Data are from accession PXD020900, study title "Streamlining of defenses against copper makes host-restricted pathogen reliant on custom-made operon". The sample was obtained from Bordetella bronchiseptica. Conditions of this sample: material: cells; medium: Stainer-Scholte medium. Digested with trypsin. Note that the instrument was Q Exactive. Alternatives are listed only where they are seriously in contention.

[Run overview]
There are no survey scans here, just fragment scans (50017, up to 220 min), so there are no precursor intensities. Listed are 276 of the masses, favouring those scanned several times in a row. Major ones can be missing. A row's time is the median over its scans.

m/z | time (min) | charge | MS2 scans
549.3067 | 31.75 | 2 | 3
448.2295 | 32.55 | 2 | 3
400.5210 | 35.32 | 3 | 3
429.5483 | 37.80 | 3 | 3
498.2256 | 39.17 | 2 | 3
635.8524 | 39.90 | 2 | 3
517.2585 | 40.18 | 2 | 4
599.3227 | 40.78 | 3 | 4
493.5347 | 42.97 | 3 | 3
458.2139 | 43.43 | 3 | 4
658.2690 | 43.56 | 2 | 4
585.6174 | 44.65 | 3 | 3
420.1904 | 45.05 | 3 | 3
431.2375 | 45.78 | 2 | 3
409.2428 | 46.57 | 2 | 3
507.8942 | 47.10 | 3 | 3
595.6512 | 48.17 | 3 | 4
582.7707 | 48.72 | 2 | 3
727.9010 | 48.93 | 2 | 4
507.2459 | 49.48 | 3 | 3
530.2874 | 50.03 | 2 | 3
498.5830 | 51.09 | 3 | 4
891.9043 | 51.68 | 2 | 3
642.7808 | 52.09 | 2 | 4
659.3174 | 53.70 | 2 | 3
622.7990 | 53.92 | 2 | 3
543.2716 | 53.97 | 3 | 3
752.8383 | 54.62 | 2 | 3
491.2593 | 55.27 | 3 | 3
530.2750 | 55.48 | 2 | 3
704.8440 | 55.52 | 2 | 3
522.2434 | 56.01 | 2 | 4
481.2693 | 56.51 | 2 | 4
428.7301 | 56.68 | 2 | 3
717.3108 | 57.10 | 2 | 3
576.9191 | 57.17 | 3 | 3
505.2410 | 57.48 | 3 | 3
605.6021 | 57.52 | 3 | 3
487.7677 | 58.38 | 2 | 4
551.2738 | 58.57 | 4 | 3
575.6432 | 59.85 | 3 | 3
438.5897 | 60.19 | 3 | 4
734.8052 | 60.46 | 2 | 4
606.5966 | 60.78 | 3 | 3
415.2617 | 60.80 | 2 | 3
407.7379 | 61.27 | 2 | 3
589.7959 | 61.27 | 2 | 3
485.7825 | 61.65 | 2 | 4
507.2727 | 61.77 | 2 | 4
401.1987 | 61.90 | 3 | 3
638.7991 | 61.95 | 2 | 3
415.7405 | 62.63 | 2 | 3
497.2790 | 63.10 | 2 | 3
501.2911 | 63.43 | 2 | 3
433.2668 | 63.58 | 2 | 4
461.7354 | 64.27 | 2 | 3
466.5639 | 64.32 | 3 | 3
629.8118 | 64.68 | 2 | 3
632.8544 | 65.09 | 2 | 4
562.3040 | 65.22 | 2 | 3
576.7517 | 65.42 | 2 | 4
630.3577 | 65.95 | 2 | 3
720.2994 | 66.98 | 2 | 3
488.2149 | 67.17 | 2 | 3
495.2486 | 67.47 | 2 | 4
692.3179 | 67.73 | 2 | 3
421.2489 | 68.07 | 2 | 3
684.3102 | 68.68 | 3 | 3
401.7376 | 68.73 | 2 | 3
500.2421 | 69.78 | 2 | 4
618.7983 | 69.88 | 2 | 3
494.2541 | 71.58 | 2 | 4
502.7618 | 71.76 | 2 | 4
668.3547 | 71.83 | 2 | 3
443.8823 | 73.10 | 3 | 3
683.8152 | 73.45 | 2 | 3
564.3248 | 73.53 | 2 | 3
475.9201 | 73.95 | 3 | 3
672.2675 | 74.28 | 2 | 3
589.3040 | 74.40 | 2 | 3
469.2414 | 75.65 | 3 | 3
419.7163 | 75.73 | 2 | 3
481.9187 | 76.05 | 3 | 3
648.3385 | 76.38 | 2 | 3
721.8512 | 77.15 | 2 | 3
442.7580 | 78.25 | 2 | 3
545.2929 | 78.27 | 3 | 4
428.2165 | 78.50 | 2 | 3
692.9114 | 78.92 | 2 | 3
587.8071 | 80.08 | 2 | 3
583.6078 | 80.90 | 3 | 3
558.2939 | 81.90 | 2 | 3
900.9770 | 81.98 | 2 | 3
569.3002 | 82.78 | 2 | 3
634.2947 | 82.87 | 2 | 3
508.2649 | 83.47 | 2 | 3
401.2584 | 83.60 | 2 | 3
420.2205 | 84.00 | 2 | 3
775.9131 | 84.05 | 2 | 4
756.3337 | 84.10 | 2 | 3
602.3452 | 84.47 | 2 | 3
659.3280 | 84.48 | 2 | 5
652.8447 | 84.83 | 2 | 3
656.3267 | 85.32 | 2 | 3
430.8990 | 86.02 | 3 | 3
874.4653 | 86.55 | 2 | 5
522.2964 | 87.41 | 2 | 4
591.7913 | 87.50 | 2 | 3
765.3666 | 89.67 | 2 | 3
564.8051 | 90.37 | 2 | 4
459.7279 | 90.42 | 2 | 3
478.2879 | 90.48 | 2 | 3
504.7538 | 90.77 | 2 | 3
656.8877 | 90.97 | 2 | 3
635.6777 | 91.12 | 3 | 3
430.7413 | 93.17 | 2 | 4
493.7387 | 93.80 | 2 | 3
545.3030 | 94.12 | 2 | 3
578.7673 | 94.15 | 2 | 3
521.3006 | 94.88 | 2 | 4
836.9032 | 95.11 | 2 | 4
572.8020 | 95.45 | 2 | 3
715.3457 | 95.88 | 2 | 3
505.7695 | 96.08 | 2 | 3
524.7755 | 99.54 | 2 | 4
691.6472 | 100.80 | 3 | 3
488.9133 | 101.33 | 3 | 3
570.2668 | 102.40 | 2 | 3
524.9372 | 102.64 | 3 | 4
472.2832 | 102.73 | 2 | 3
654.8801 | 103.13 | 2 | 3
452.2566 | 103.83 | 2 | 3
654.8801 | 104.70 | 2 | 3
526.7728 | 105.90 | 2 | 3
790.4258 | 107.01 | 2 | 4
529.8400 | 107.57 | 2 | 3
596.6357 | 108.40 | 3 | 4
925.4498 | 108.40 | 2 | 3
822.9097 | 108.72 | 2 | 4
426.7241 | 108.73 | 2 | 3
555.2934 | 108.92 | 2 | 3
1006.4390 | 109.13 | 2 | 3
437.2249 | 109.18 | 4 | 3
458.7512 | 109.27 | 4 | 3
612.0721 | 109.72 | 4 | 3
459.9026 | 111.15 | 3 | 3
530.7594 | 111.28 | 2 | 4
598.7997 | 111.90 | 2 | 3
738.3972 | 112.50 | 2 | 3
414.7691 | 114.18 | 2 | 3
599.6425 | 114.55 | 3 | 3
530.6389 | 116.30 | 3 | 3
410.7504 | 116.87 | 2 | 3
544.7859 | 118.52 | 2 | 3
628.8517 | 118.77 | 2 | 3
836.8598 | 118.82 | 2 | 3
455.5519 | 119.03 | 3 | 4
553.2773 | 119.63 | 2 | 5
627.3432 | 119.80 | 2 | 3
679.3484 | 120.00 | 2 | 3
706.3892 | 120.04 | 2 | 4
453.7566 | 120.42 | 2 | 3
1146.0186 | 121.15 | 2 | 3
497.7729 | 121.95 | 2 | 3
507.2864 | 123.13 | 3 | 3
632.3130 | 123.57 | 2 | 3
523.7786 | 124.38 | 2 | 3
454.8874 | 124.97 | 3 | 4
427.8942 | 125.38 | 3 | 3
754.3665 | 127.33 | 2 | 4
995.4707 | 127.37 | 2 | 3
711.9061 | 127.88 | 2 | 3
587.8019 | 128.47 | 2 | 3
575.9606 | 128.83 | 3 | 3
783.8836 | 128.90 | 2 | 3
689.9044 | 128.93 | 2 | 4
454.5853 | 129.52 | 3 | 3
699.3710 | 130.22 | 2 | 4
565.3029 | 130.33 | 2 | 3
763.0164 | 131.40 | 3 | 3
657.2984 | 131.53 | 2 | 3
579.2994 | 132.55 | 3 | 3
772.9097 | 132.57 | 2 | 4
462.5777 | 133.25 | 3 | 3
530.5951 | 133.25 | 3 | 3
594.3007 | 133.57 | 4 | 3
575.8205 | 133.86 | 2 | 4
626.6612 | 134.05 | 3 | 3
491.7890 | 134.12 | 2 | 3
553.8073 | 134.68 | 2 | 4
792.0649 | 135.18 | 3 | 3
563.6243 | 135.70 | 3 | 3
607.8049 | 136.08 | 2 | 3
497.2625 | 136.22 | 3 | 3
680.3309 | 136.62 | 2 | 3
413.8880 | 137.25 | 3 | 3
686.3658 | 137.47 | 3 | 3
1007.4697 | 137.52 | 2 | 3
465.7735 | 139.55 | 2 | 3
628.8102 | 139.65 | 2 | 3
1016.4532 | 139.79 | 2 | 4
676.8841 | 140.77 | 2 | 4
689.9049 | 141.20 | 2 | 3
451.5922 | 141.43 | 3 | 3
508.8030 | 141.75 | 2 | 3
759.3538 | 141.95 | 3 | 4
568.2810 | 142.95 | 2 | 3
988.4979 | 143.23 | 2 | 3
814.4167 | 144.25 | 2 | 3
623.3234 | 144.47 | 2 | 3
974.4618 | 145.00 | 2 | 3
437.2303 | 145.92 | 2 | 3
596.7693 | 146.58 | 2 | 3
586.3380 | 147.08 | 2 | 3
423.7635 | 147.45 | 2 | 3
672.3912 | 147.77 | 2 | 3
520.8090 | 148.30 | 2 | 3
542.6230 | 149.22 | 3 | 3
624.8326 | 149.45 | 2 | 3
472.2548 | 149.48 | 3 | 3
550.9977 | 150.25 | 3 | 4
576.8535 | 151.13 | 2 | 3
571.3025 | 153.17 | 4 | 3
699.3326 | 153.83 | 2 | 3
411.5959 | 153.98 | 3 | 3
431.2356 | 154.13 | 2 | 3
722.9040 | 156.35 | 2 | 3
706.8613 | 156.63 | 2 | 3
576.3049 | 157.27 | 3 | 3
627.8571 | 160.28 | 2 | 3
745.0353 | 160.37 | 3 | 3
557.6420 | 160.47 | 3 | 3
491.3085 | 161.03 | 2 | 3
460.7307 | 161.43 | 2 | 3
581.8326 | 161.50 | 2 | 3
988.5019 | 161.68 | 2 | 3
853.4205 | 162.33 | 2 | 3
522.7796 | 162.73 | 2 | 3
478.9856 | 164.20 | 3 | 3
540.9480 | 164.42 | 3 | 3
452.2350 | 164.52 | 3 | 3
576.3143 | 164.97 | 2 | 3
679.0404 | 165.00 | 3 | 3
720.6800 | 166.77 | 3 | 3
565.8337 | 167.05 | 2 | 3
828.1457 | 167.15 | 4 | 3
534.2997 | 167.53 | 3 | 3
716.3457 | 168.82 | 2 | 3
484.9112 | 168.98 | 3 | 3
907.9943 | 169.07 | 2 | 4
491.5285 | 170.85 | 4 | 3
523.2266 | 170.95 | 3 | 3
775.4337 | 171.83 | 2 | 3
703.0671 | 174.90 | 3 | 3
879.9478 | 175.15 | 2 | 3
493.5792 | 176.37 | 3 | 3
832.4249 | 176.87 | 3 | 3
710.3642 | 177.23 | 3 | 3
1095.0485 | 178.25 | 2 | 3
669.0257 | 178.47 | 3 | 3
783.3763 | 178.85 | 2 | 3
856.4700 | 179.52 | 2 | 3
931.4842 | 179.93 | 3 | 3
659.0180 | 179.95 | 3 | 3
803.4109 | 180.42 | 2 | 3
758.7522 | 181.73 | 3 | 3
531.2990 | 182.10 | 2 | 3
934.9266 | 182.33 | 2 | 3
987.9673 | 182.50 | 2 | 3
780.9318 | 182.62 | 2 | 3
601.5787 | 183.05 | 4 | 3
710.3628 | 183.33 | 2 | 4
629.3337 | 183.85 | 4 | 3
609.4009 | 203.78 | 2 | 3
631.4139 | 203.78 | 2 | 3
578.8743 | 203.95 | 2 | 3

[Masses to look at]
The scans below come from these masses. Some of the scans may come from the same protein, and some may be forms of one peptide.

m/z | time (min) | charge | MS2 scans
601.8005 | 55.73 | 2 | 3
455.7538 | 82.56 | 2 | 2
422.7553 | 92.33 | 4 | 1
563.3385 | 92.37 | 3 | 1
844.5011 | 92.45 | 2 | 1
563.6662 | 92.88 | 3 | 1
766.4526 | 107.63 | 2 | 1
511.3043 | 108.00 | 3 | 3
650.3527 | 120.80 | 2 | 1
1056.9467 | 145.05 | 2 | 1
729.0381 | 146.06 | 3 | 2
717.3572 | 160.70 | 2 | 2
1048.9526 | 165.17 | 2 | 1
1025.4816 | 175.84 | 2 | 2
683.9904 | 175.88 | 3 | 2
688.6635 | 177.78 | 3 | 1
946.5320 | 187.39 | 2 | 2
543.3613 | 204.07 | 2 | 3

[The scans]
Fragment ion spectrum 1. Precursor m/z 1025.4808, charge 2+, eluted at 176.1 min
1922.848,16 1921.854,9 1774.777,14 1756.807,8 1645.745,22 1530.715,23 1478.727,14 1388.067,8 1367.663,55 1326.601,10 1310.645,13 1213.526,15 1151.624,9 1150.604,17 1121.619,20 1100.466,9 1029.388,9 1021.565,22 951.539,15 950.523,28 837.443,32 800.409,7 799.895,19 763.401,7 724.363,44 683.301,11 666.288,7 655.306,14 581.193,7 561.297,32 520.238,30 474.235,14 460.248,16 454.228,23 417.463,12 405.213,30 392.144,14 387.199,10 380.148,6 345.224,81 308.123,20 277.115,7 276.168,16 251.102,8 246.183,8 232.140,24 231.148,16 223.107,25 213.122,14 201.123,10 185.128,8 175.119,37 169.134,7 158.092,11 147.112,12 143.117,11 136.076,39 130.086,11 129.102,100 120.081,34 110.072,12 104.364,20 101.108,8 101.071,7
Potential peptides:
1) KFEDYGC[Carbamidomethyl]EAIIYTDIGR: 99%
Annotated peaks: 101.11 a1, 120.08 F immonium, 136.08 Y immonium, 158.09 y1-NH3, 175.12 y1, 185.13 AI internal, 232.14 y2, 276.17 b2, 277.12 FE internal, 345.22 y3, 387.20 b3-H2O, 392.14 FED internal, 405.21 b3, 460.25 y4, 520.24 b4, 561.30 y5, 655.31 a5, 666.29 b5-NH3, 683.30 b5, 724.36 y6, 837.44 y7, 950.52 y8, 1021.57 y9, 1029.39 b8, 1150.60 y10, 1213.53 b10, 1310.65 y11, 1326.60 b11, 1367.66 y12, 1530.72 y13, 1645.75 y14, 1756.81 y15-H2O, 1774.78 y15, 1921.85 y16, 1922.85 y16 13C

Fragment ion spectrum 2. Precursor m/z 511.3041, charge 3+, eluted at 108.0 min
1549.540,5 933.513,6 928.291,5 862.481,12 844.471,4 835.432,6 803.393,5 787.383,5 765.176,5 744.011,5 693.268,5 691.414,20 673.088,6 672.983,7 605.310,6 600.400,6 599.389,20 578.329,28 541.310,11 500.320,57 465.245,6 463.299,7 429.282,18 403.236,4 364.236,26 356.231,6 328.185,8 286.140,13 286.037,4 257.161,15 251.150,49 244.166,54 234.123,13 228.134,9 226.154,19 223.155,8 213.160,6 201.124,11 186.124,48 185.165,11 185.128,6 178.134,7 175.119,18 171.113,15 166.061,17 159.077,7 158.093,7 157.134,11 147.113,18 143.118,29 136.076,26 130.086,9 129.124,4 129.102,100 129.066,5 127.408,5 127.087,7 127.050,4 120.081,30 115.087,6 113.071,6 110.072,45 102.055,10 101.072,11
Potential peptides:
1) LHLVDLNGAVAGKPK: 99%
Annotated peaks: 101.07 GA-CO internal, 110.07 H immonium, 129.07 GA internal, 129.10 y1-H2O, 130.09 y1-NH3, 143.12 AV-CO internal, 147.11 y1, 171.11 AV internal, 185.17 LV-CO internal, 186.12 GK internal, 213.16 LV internal, 223.16 a2, 226.15 y2-H2O, 228.13 LN internal, 244.17 y2, 251.15 b2, 257.16 AGK internal, 328.19 LVD internal, 356.23 VAGK internal, 364.24 b3, 403.24 b7++, 429.28 y4, 463.30 b4, 465.25 HLVD internal, 500.32 y5, 578.33 b5, 599.39 y6, 691.41 b6, 844.47 b8-H2O, 862.48 b8, 933.51 b9

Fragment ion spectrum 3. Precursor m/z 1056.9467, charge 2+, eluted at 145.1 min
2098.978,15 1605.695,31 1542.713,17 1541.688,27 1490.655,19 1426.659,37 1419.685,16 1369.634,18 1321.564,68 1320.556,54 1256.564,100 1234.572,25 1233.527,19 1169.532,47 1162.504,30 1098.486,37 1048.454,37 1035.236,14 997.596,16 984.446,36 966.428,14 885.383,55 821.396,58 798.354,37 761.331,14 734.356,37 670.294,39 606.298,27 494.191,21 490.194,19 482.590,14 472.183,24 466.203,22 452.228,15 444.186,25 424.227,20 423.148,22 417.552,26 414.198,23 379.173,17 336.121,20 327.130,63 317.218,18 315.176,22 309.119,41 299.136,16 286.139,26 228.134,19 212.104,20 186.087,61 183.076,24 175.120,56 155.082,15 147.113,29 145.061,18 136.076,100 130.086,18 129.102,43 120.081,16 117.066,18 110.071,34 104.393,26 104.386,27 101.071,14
Potential peptides:
1) EAGSYDGLSANYSGAGFSGM[Oxidation]R: 99%
Annotated peaks: 120.08 F immonium, 136.08 Y immonium, 175.12 y1, 183.08 b2-H2O, 186.09 GAG internal, 286.14 DGL internal, 315.18 y3-CH4SO, 327.13 b4-H2O, 379.17 y3, 423.15 GSYD internal, 466.20 y4, 490.19 b5-H2O, 606.30 y6-CH4SO, 670.29 y6, 734.36 y8-CH4SO, 798.35 y8, 885.38 y9, 984.45 y10-CH4SO, 1048.45 y10, 1098.49 y11-CH4SO, 1162.50 y11, 1169.53 y12-CH4SO, 1233.53 y12, 1256.56 y13-CH4SO, 1320.56 y13, 1321.56 y13 13C, 1426.66 y15-CH4SO, 1490.66 y15, 1541.69 y16-CH4SO, 1605.70 y16

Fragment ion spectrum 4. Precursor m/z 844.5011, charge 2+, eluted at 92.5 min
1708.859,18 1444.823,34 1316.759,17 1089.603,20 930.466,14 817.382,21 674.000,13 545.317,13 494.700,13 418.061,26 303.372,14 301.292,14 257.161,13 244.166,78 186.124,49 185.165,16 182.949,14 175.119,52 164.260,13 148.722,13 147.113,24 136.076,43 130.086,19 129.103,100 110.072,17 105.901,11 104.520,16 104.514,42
Against scan 2, the neutral mass is about 156.10 Da heavier. The peaks in common include scan 2's y1 and y2. Moved by the same mass: that scan's b9 to 1089.60 (b10 here).
Potential peptides:
1) RLHLVDLNGAVAGKPK: 90%
Annotated peaks: 110.07 H immonium, 129.10 y1-H2O, 130.09 y1-NH3, 147.11 y1, 244.17 y2, 257.16 AGK internal, 545.32 b10++, 1089.60 b10, 1316.76 b13, 1444.82 b14

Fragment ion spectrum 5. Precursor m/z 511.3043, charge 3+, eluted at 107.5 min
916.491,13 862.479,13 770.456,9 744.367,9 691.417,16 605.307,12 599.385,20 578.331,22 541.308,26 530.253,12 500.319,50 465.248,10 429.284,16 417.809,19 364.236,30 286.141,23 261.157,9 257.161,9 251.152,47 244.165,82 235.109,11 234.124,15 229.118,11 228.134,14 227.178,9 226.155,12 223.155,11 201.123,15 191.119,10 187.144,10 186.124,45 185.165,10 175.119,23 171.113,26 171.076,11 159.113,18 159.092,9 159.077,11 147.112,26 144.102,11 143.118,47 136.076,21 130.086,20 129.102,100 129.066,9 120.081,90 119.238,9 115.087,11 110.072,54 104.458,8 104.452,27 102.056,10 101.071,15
The same precursor as scan 2. The peaks in common include that scan's b5, b6, b8, y1, y2, y4, y5 and y6.
Potential peptides:
1) LHLVDLNGAVAGKPK: 99%
Annotated peaks: 110.07 H immonium, 129.10 y1-H2O, 130.09 y1-NH3, 147.11 y1, 223.16 a2, 226.16 y2-H2O, 228.13 GAV internal, 244.17 y2, 251.15 b2, 257.16 AGK internal, 364.24 b3, 429.28 y4, 465.25 HLVD internal, 500.32 y5, 578.33 b5, 599.39 y6, 691.42 b6, 862.48 b8, 916.49 b9-NH3

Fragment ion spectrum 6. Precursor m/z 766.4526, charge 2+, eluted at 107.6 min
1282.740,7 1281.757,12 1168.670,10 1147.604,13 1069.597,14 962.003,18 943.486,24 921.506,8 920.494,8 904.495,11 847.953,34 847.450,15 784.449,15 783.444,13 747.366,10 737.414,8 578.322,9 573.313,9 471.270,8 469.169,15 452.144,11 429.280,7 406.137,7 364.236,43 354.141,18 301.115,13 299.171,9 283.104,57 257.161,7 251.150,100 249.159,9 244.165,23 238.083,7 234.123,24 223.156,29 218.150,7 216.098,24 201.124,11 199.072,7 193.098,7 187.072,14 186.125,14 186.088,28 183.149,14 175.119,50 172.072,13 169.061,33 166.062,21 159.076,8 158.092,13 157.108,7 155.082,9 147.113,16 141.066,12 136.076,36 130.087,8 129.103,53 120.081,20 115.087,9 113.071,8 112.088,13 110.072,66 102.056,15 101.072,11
The same neutral mass as scan 2, at another charge and at about the same time. Recurring here: scan 2's b2, b3, b5, y1, y2 and y4.
Potential peptides:
1) LHLVDLNGAVAGKPK: 99%
Annotated peaks: 110.07 H immonium, 129.10 y1-H2O, 130.09 y1-NH3, 147.11 y1, 223.16 a2, 244.17 y2, 251.15 b2, 257.16 AGK internal, 299.17 GAVA internal, 364.24 b3, 429.28 y4, 578.32 b5, 1069.60 y11, 1168.67 y12, 1281.76 y13

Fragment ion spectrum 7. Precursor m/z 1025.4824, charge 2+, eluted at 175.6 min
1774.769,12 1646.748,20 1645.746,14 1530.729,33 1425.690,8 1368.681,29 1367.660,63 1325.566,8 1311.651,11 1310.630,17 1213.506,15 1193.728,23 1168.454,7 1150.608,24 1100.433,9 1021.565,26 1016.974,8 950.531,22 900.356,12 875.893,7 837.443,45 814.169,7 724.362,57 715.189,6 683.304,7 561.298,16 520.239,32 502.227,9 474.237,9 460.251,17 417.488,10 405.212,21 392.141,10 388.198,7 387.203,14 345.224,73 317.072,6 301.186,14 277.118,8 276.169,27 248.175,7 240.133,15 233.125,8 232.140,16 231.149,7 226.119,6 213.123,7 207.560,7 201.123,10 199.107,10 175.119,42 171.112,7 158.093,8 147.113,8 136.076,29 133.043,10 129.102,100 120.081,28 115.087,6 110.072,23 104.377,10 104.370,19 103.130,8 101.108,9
The same precursor as scan 1. Recurring here: that scan's y7, y8, y9, y10, y11, y12, y13 and y14.
Potential peptides:
1) KFEDYGC[Carbamidomethyl]EAIIYTDIGR: 99%
Annotated peaks: 101.11 a1, 120.08 F immonium, 133.04 C(cam) immonium, 136.08 Y immonium, 158.09 y1-NH3, 171.11 IG internal, 175.12 y1, 232.14 y2, 248.18 a2, 276.17 b2, 277.12 FE internal, 345.22 y3, 387.20 b3-H2O, 392.14 FED internal, 405.21 b3, 460.25 y4, 502.23 b4-H2O, 520.24 b4, 561.30 y5, 683.30 b5, 724.36 y6, 837.44 y7, 900.36 b7, 950.53 y8, 1016.97 precursor-NH3++, 1021.57 y9, 1100.43 b9, 1150.61 y10, 1213.51 b10, 1310.63 y11, 1367.66 y12, 1530.73 y13, 1645.75 y14, 1646.75 y14 13C

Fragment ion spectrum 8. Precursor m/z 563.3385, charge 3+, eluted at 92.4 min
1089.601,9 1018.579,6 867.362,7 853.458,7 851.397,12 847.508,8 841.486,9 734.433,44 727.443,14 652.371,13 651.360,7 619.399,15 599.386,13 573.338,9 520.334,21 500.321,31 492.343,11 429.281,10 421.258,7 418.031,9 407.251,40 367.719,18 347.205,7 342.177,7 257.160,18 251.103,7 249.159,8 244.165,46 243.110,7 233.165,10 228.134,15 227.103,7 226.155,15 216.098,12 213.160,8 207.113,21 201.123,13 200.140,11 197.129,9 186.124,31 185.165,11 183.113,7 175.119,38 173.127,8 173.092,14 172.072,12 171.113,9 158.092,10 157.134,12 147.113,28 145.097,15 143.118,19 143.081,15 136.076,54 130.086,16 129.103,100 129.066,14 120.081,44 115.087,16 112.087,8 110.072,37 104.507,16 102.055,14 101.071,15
Against scan 5, this peptide measures about 156.10 Da heavier. The peaks in common include scan 5's y1, y2, y4, y5 and y6. Shifted by that mass: scan 5's b2 to 407.25 (b3 here), b3 to 520.33 (b4 here), b5 to 734.43 (b6 here), b6 to 847.51 (b7 here), b8 to 1018.58 (b9 here).
Potential peptides:
1) RLHLVDLNGAVAGKPK: 99%
Annotated peaks: 110.07 H immonium, 112.09 R-NH3 immonium, 129.10 y1-H2O, 130.09 y1-NH3, 147.11 y1, 226.16 y2-H2O, 228.13 GAV internal, 243.11 NGA internal, 244.17 y2, 257.16 AGK internal, 342.18 NGAV internal, 367.72 b6++, 407.25 b3, 429.28 y4, 492.34 a4, 500.32 y5, 520.33 b4, 599.39 y6, 619.40 b5, 727.44 y8, 734.43 b6, 841.49 y9, 847.51 b7, 1018.58 b9

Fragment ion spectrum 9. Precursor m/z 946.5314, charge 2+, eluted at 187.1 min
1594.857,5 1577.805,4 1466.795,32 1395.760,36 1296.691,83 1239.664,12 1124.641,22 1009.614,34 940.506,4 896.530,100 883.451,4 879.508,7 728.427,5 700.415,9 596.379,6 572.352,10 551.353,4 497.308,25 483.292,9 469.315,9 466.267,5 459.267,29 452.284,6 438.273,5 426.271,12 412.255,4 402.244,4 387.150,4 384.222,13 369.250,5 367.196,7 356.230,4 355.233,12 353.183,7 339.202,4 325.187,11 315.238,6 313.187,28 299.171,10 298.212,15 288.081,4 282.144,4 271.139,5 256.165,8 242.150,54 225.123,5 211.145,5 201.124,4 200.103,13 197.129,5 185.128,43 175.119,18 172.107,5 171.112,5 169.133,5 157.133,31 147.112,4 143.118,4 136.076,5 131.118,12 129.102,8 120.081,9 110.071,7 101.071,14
Potential peptides:
1) AILQAVGDDIPVQIGGGIR: 99%
Annotated peaks: 101.07 Q immonium, 143.12 AV-CO internal, 157.13 a2, 169.13 PV-CO internal, 171.11 AV internal, 172.11 QA-CO internal, 175.12 y1, 185.13 b2, 197.13 PV internal, 200.10 QA internal, 211.15 IP internal, 242.15 LQ internal, 288.08 GDD internal, 298.21 b3, 299.17 QAV internal, 313.19 LQA internal, 325.19 PVQ internal, 355.23 ILQ internal, 387.15 VGDD internal, 402.24 y4, 412.26 LQAV internal, 426.27 b4, 438.27 IPVQ internal, 459.27 y5, 469.32 a5, 497.31 b5, 572.35 y6, 596.38 b6, 700.42 y7, 879.51 y9-NH3, 883.45 b9, 896.53 y9, 1009.61 y10, 1124.64 y11, 1239.66 y12, 1296.69 y13, 1395.76 y14, 1466.80 y15, 1594.86 y16

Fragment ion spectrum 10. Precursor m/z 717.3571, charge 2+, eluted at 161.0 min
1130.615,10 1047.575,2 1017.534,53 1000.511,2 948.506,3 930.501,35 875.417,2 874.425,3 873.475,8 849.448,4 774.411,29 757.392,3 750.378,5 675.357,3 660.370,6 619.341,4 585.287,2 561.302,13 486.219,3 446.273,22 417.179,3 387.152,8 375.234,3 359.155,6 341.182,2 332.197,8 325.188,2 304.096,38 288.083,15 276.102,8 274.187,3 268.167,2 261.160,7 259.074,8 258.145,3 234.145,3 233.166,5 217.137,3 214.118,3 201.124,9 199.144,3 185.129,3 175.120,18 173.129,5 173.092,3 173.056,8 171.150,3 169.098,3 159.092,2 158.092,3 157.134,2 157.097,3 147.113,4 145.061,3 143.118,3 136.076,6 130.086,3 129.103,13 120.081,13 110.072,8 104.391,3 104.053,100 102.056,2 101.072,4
Potential peptides:
1) DGMLSGVNVDATVR: 99%
Annotated peaks: 104.05 M immonium, 129.10 GV-CO internal, 145.06 a2, 157.10 GV internal, 158.09 y1-NH3, 173.06 b2, 173.09 AT internal, 173.13 LS-CO internal, 175.12 y1, 201.12 LS internal, 214.12 VN internal, 258.15 LSG internal, 274.19 y2, 276.10 a3, 304.10 b3, 375.23 y3, 417.18 b4, 446.27 y4, 561.30 y5, 660.37 y6, 757.39 y7-NH3, 774.41 y7, 873.48 y8, 930.50 y9, 1000.51 y10-NH3, 1017.53 y10, 1130.62 y11
Likely also present: DGDVVVVMGAGSISK, charge 2, m/z 717.37; its peaks: 147.11 y1, 234.15 y2, 288.08 b3, 387.15 b4, 486.22 b5, 585.29 b6, 619.34 y7, 750.38 y8, 849.45 y9

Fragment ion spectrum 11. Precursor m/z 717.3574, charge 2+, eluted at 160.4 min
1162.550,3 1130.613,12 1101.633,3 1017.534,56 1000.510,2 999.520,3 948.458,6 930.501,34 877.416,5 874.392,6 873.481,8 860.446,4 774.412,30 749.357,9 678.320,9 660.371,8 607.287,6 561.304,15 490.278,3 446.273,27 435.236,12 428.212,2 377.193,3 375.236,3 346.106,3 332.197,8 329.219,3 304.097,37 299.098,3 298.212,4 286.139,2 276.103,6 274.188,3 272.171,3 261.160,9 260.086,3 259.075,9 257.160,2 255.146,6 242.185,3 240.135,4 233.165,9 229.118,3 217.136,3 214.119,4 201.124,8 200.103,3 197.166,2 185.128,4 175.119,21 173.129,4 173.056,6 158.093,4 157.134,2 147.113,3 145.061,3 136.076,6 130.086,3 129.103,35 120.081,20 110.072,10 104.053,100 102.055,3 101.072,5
The same precursor as scan 10. Recurring here: that scan's y4, y5, y6, y7, y8, y9, y10 and y11.
Potential peptides:
1) DGMLSGVNVDATVR: 99%
Annotated peaks: 104.05 M immonium, 145.06 a2, 158.09 y1-NH3, 173.06 b2, 173.13 LS-CO internal, 175.12 y1, 201.12 LS internal, 214.12 VN internal, 257.16 y2-NH3, 274.19 y2, 276.10 a3, 286.14 VDA internal, 304.10 b3, 375.24 y3, 428.21 VNVD internal, 446.27 y4, 561.30 y5, 660.37 y6, 774.41 y7, 873.48 y8, 930.50 y9, 999.52 y10-H2O, 1000.51 y10-NH3, 1017.53 y10, 1130.61 y11
Likely also present: KLPAAHLALADVAQAAGDYPR, charge 3, m/z 716.72; its peaks: 242.19 b2, 272.17 y2, 435.24 y3, 607.29 y5, 678.32 y6, 749.36 y7, 877.42 y8, 948.46 y9, 1162.55 y11

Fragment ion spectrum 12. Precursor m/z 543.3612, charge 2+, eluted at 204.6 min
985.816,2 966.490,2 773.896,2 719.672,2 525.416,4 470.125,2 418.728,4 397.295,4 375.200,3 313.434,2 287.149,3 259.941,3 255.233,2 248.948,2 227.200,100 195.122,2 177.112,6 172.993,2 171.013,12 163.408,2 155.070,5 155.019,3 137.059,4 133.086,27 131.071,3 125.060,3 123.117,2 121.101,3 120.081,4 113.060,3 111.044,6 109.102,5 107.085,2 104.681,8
Potential peptides: unassigned

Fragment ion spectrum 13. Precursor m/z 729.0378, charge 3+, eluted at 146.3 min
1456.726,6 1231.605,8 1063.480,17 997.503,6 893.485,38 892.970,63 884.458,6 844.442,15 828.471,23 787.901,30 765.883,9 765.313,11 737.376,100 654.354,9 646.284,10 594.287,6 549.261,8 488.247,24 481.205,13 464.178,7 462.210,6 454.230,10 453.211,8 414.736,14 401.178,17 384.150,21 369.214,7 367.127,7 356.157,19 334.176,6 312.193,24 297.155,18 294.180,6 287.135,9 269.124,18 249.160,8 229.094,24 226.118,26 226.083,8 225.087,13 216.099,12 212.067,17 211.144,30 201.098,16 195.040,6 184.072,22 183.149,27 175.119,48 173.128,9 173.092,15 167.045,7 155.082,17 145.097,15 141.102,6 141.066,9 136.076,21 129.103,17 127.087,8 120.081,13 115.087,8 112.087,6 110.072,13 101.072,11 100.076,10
Potential peptides:
1) ATNNPLTPQAYADLARPSER: 90%
Annotated peaks: 101.07 Q immonium, 112.09 R-NH3 immonium, 136.08 Y immonium, 145.10 a2, 155.08 b2-H2O, 173.09 b2, 175.12 y1, 183.15 PL-CO internal, 201.10 NN-CO internal, 211.14 PL internal, 216.10 TN internal, 226.12 PQ internal, 229.09 NN internal, 269.12 b3-H2O, 287.14 b3, 294.18 PLT-H2O internal, 297.16 PQA internal, 312.19 PLT internal, 384.15 b4-NH3, 401.18 b4, 414.74 y7++, 481.21 b5-NH3, 488.25 y4, 594.29 b6-NH3, 646.28 PQAYAD internal, 737.38 y13++, 787.90 y14++, 828.47 y7, 844.44 y15++, 884.46 y16-NH3++, 892.97 y16++, 997.50 y9-NH3, 1231.61 y11-NH3, 1456.73 y13-NH3

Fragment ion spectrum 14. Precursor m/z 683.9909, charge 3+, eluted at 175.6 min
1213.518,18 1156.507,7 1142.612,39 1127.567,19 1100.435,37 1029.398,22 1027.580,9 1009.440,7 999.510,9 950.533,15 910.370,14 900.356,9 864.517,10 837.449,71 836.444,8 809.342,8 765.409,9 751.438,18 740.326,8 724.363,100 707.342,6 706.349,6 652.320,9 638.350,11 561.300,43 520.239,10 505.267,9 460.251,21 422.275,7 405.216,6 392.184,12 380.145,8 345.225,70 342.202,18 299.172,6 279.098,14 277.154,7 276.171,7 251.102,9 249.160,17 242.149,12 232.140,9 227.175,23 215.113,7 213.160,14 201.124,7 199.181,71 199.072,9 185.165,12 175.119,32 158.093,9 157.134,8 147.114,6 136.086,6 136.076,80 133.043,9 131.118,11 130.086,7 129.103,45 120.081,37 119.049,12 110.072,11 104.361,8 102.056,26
The same neutral mass as scan 7, at another charge and at about the same time. Recurring here: scan 7's y1, y2, y3, y4, y5, y6, y7 and y8.
Potential peptides:
1) KFEDYGC[Carbamidomethyl]EAIIYTDIGR: 99%
Annotated peaks: 102.06 E immonium, 120.08 F immonium, 133.04 C(cam) immonium, 136.08 Y immonium, 158.09 y1-NH3, 175.12 y1, 215.11 y2-NH3, 232.14 y2, 249.16 IY-CO internal, 251.10 DY-CO internal, 276.17 b2, 277.15 IY internal, 279.10 DY internal, 345.23 y3, 380.15 YTD internal, 405.22 b3, 460.25 y4, 520.24 b4, 561.30 y5, 706.35 y6-H2O, 707.34 y6-NH3, 724.36 y6, 740.33 b6, 837.45 y7, 900.36 b7, 950.53 y8, 1029.40 b8, 1100.44 b9, 1213.52 b10
Likely also present: IIDYIISEFKK, charge 2, m/z 684.89; its peaks: 147.11 y1, 227.18 b2, 342.20 b3, 422.28 y3, 505.27 b4, 638.35 y5, 751.44 y6, 864.52 y7, 1027.58 y8, 1142.61 y9

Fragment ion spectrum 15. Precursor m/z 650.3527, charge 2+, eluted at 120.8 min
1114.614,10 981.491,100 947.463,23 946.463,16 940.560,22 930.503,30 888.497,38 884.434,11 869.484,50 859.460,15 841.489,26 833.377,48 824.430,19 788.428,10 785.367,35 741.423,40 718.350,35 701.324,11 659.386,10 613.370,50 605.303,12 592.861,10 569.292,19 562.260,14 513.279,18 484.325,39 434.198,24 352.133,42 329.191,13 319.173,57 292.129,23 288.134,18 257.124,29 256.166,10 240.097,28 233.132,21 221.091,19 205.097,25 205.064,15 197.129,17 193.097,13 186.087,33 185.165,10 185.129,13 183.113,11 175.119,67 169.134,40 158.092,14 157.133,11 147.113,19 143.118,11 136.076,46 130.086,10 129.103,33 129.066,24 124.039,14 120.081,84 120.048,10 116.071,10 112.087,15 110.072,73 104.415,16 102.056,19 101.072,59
Potential peptides:
1) GQALAAELAATGAR: 90%
Annotated peaks: 101.07 Q immonium, 102.06 E immonium, 112.09 R-NH3 immonium, 158.09 a2, 175.12 y1, 186.09 b2, 240.10 b3-NH3, 257.12 b3, 659.39 y7, 788.43 y8, 859.46 y9, 930.50 y10, 1114.61 y12

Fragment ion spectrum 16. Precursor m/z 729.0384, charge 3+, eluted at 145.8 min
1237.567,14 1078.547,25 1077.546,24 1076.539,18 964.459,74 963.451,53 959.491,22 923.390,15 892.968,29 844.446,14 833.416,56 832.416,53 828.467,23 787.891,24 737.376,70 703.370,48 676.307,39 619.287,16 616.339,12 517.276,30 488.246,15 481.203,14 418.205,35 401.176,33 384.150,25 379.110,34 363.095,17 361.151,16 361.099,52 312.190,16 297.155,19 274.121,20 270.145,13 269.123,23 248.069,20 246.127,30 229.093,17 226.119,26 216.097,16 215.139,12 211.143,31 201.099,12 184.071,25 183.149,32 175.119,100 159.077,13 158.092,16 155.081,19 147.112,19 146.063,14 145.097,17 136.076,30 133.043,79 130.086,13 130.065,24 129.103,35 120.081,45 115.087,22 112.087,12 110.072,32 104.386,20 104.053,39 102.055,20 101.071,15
Same precursor as scan 13. Recurring here: scan 13's b4, y1, y4, y7, y13++, y15++ and y16++.
Potential peptides:
1) ATNNPLTPQAYADLARPSER: 90%
Annotated peaks: 101.07 Q immonium, 102.06 E immonium, 112.09 R-NH3 immonium, 136.08 Y immonium, 145.10 a2, 155.08 b2-H2O, 158.09 y1-NH3, 175.12 y1, 269.12 b3-H2O, 297.16 PQA internal, 312.19 PLT internal, 384.15 b4-NH3, 401.18 b4, 481.20 b5-NH3, 488.25 y4, 737.38 y13++, 828.47 y7, 844.45 y15++, 892.97 y16++
Likely also present: MSC[Carbamidomethyl]LMESVVGGER, charge 2, m/z 727.82; its peaks: 379.11 b3, 418.21 y4, 517.28 y5, 616.34 y6, 703.37 y7, 832.42 y8, 963.45 y9, 1076.54 y10

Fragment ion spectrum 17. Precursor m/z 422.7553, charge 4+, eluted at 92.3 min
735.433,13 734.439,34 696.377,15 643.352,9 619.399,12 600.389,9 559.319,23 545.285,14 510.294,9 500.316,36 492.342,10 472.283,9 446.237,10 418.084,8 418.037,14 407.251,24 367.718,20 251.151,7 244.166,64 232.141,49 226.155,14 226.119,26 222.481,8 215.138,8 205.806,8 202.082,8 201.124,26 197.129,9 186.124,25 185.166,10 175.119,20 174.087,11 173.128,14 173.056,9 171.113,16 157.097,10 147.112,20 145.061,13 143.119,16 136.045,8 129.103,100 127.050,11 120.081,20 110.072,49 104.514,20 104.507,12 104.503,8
The same neutral mass as scan 8, in a different charge state and at about the same time. The peaks in common include that scan's b3, b5, b6, b6++, y1, y2 and y5.
Potential peptides:
1) RLHLVDLNGAVAGKPK: 90%
Annotated peaks: 110.07 H immonium, 129.10 y1-H2O, 147.11 y1, 226.16 y2-H2O, 244.17 y2, 367.72 b6++, 407.25 b3, 472.28 b8-H2O++, 500.32 y5, 619.40 b5, 734.44 b6

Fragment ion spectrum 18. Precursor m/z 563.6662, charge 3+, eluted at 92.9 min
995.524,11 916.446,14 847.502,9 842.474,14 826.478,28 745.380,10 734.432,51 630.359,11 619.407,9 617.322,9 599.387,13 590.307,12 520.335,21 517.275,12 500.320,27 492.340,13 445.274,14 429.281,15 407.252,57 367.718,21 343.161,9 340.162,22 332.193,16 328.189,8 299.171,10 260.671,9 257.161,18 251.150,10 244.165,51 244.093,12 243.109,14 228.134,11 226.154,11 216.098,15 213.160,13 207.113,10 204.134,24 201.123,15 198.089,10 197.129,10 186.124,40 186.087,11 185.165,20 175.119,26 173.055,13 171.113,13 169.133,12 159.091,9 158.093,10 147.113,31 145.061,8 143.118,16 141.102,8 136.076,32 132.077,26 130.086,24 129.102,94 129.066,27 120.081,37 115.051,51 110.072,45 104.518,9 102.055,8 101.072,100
Relative to scan 8, the neutral mass is about 0.98 Da heavier. Recurring here: that scan's b5, b6, b6++, y1, y2, y4, y5 and y6. Moved by the same mass: scan 8's y9 to 842.47.
Potential peptides:
1) RLHLVDLN[Deamidated]GAVAGKPK: 90%
Annotated peaks: 110.07 H immonium, 129.10 y1-H2O, 130.09 y1-NH3, 147.11 y1, 226.15 y2-H2O, 228.13 GAV internal, 244.09 N[Deamidated]GA internal, 244.17 y2, 257.16 AGK internal, 260.67 b4++, 299.17 GAVA internal, 328.19 LVD internal, 343.16 N[Deamidated]GAV internal, 367.72 b6++, 407.25 b3, 429.28 y4, 492.34 a4, 500.32 y5, 520.34 b4, 599.39 y6, 619.41 b5, 734.43 b6, 842.47 y9

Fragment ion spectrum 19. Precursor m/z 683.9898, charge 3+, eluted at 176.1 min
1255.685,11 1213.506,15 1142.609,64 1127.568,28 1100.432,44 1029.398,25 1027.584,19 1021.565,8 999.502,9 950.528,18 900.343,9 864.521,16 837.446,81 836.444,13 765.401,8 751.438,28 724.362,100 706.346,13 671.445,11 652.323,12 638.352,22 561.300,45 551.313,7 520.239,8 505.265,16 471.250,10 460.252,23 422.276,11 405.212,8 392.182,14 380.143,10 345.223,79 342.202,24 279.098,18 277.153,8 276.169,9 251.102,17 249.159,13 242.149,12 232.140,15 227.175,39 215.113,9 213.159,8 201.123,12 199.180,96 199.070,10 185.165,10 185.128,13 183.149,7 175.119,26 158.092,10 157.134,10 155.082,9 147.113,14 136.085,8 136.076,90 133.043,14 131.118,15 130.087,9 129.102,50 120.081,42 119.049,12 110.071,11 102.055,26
The same neutral mass as scan 1, in a different charge state and at about the same time. Shared peaks include that scan's y2, y3, y4, y5, y6, y7, y8 and y9.
Potential peptides:
1) KFEDYGC[Carbamidomethyl]EAIIYTDIGR: 99%
Annotated peaks: 102.06 E immonium, 120.08 F immonium, 133.04 C(cam) immonium, 136.08 Y immonium, 157.13 AI-CO internal, 158.09 y1-NH3, 175.12 y1, 185.13 AI internal, 215.11 y2-NH3, 232.14 y2, 249.16 IY-CO internal, 251.10 DY-CO internal, 276.17 b2, 277.15 IY internal, 279.10 DY internal, 345.22 y3, 380.14 YTD internal, 405.21 b3, 460.25 y4, 520.24 b4, 561.30 y5, 706.35 y6-H2O, 724.36 y6, 837.45 y7, 950.53 y8, 1021.57 y9, 1029.40 b8, 1100.43 b9, 1213.51 b10
Likely also present: IIDYIISEFKK, charge 2, m/z 684.89; its peaks: 147.11 y1, 227.18 b2, 342.20 b3, 422.28 y3, 505.27 b4, 551.31 y4, 638.35 y5, 751.44 y6, 864.52 y7, 1027.58 y8, 1142.61 y9, 1255.69 y10

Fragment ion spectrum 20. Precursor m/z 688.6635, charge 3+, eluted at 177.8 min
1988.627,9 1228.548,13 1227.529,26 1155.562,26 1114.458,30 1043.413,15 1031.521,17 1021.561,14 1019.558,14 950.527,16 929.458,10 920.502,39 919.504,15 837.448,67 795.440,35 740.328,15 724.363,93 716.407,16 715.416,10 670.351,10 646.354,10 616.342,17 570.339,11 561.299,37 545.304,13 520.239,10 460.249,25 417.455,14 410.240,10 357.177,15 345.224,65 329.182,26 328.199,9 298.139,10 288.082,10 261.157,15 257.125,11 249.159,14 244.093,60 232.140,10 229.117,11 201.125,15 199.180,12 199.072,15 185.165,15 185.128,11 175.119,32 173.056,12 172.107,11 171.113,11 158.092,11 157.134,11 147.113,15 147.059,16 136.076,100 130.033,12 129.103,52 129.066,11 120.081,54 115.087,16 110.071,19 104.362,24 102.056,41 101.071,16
Compared with scan 14, the neutral mass is about 14.02 Da heavier. The peaks in common include that scan's y1, y2, y3, y4, y5, y6, y7 and y8. Shifted by that mass: that scan's b8 to 1043.41, b9 to 1114.46, b10 to 1227.53.
Potential peptides:
1) KFEDYGC[Propionamide]EAIIYTDIGR: 75%
Annotated peaks: 102.06 E immonium, 120.08 F immonium, 136.08 Y immonium, 157.13 AI-CO internal, 158.09 y1-NH3, 171.11 IG internal, 175.12 y1, 185.13 AI internal, 201.13 DI-CO internal, 229.12 DI internal, 232.14 y2, 328.20 y3-NH3, 345.22 y3, 460.25 y4, 520.24 b4, 561.30 y5, 724.36 y6, 740.33 b6, 837.45 y7, 950.53 y8, 1021.56 y9, 1043.41 b8, 1114.46 b9, 1227.53 b10

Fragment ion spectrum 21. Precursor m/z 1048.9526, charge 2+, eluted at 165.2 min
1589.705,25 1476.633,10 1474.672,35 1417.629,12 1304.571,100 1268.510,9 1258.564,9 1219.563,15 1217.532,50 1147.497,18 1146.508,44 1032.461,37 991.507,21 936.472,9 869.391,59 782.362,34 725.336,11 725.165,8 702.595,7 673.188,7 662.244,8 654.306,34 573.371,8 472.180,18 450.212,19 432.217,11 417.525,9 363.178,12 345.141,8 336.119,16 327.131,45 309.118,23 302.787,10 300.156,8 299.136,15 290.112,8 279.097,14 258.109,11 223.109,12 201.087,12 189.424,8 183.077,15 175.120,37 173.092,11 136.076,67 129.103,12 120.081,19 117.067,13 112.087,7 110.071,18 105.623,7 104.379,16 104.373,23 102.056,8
Relative to scan 3, this peptide measures about 15.99 Da lighter. Recurring here: scan 3's y1. Shifted by that mass: that scan's y3 to 363.18, y4 to 450.21, y6 to 654.31, y8 to 782.36, y9 to 869.39.
Potential peptides:
1) EAGSYDGLSANYSGAGFSGMR: 99%
Annotated peaks: 102.06 a1, 112.09 R-NH3 immonium, 120.08 F immonium, 136.08 Y immonium, 173.09 a2, 175.12 y1, 183.08 b2-H2O, 201.09 b2, 258.11 b3, 279.10 YD internal, 327.13 b4-H2O, 336.12 YDG internal, 345.14 b4, 363.18 y3, 450.21 y4, 654.31 y6, 662.24 b7-H2O, 725.34 y7, 782.36 y8, 869.39 y9, 1032.46 y10, 1146.51 y11, 1217.53 y12, 1304.57 y13, 1417.63 y14, 1474.67 y15, 1589.71 y16

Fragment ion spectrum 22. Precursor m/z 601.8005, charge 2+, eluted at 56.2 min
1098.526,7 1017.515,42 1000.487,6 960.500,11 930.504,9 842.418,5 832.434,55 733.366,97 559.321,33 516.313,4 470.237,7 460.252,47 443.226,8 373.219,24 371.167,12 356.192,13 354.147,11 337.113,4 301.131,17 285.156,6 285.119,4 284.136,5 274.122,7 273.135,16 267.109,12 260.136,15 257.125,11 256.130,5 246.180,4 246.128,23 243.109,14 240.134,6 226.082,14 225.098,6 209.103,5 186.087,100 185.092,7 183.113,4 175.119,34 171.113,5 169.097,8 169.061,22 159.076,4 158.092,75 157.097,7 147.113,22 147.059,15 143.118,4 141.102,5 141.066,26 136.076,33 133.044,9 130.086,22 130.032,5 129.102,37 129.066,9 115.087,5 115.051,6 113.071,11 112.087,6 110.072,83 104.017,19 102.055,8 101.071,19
Potential peptides: no reliable match

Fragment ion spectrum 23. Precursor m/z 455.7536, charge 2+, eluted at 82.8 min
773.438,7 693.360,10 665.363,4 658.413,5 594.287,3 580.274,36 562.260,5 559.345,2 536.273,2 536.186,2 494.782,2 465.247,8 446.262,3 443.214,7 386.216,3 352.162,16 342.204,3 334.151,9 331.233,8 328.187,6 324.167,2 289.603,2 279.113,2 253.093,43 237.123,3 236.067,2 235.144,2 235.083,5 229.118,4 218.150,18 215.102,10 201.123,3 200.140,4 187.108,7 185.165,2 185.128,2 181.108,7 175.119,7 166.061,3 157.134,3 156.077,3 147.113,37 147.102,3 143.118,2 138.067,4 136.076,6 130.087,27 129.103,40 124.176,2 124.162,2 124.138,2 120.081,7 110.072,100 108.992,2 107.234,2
Potential peptides:
1) HDVLDLAK: 99%
Annotated peaks: 110.07 H immonium, 129.10 y1-H2O, 130.09 y1-NH3, 147.11 y1, 157.13 LA-CO internal, 185.13 LA internal, 187.11 DV-CO internal, 200.14 y2-H2O, 201.12 y2-NH3, 215.10 DV internal, 218.15 y2, 229.12 LD internal, 235.08 b2-H2O, 253.09 b2, 324.17 a3, 328.19 DVL internal, 331.23 y3, 334.15 b3-H2O, 342.20 LDL internal, 352.16 b3, 443.21 DVLD internal, 446.26 y4, 465.25 b4, 559.35 y5, 562.26 b5-H2O, 580.27 b5, 658.41 y6, 665.36 a6, 693.36 b6, 773.44 y7

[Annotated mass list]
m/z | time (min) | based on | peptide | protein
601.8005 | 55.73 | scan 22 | not assigned | -
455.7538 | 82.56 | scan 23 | HDVLDLAK | hisA
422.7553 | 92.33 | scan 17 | RLHLVDLNGAVAGKPK | hisA
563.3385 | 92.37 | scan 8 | RLHLVDLNGAVAGKPK | hisA
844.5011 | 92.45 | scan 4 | RLHLVDLNGAVAGKPK | hisA
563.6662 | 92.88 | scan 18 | RLHLVDLN[Deamidated]GAVAGKPK | hisA
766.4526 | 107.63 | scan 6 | LHLVDLNGAVAGKPK | hisA
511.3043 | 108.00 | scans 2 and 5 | LHLVDLNGAVAGKPK | hisA
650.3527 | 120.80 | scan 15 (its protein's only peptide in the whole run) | GQALAAELAATGAR | KR domain protein (A0ABR4REI8) (rests on one peptide)
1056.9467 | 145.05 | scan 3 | EAGSYDGLSANYSGAGFSGM[Oxidation]R | Ubiquinol oxidase subunit 2 (A0ABR4RC08)
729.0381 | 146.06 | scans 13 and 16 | ATNNPLTPQAYADLARPSER | Ubiquinol oxidase subunit 2 (A0ABR4RC08)
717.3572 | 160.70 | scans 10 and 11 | DGMLSGVNVDATVR | hisA
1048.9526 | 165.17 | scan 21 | EAGSYDGLSANYSGAGFSGMR | Ubiquinol oxidase subunit 2 (A0ABR4RC08)
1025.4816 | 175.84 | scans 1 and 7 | KFEDYGC[Carbamidomethyl]EAIIYTDIGR | hisA
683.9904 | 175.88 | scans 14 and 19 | KFEDYGC[Carbamidomethyl]EAIIYTDIGR | hisA
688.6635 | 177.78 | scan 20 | KFEDYGC[Propionamide]EAIIYTDIGR (uncertain) | hisA, if the peptide is right
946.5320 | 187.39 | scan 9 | AILQAVGDDIPVQIGGGIR | hisA
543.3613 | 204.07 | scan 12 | likely a PEG-type polymer or detergent, in a series with steps of C2H4O | -

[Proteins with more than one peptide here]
- Scans 1, 2, 4, 5, 6, 7, 8, 9, 10, 11, 14, 17, 18, 19 and 23: 6 peptides of 1-(5-phosphoribosyl)-5-[(5-phosphoribosylamino)methylideneamino] imidazole-4-carboxamide isomerase (hisA, Q7WDY0). These scans cover residues 46-61, 68-86 and 148-186 of its 246 residues. Scan 20 may belong here too.
- Scans 3, 13, 16 and 21: 2 peptides of Ubiquinol oxidase subunit 2 (cyoA_1, A0ABR4RC08). These scans cover residues 215-235 and 255-274 of its 319 residues.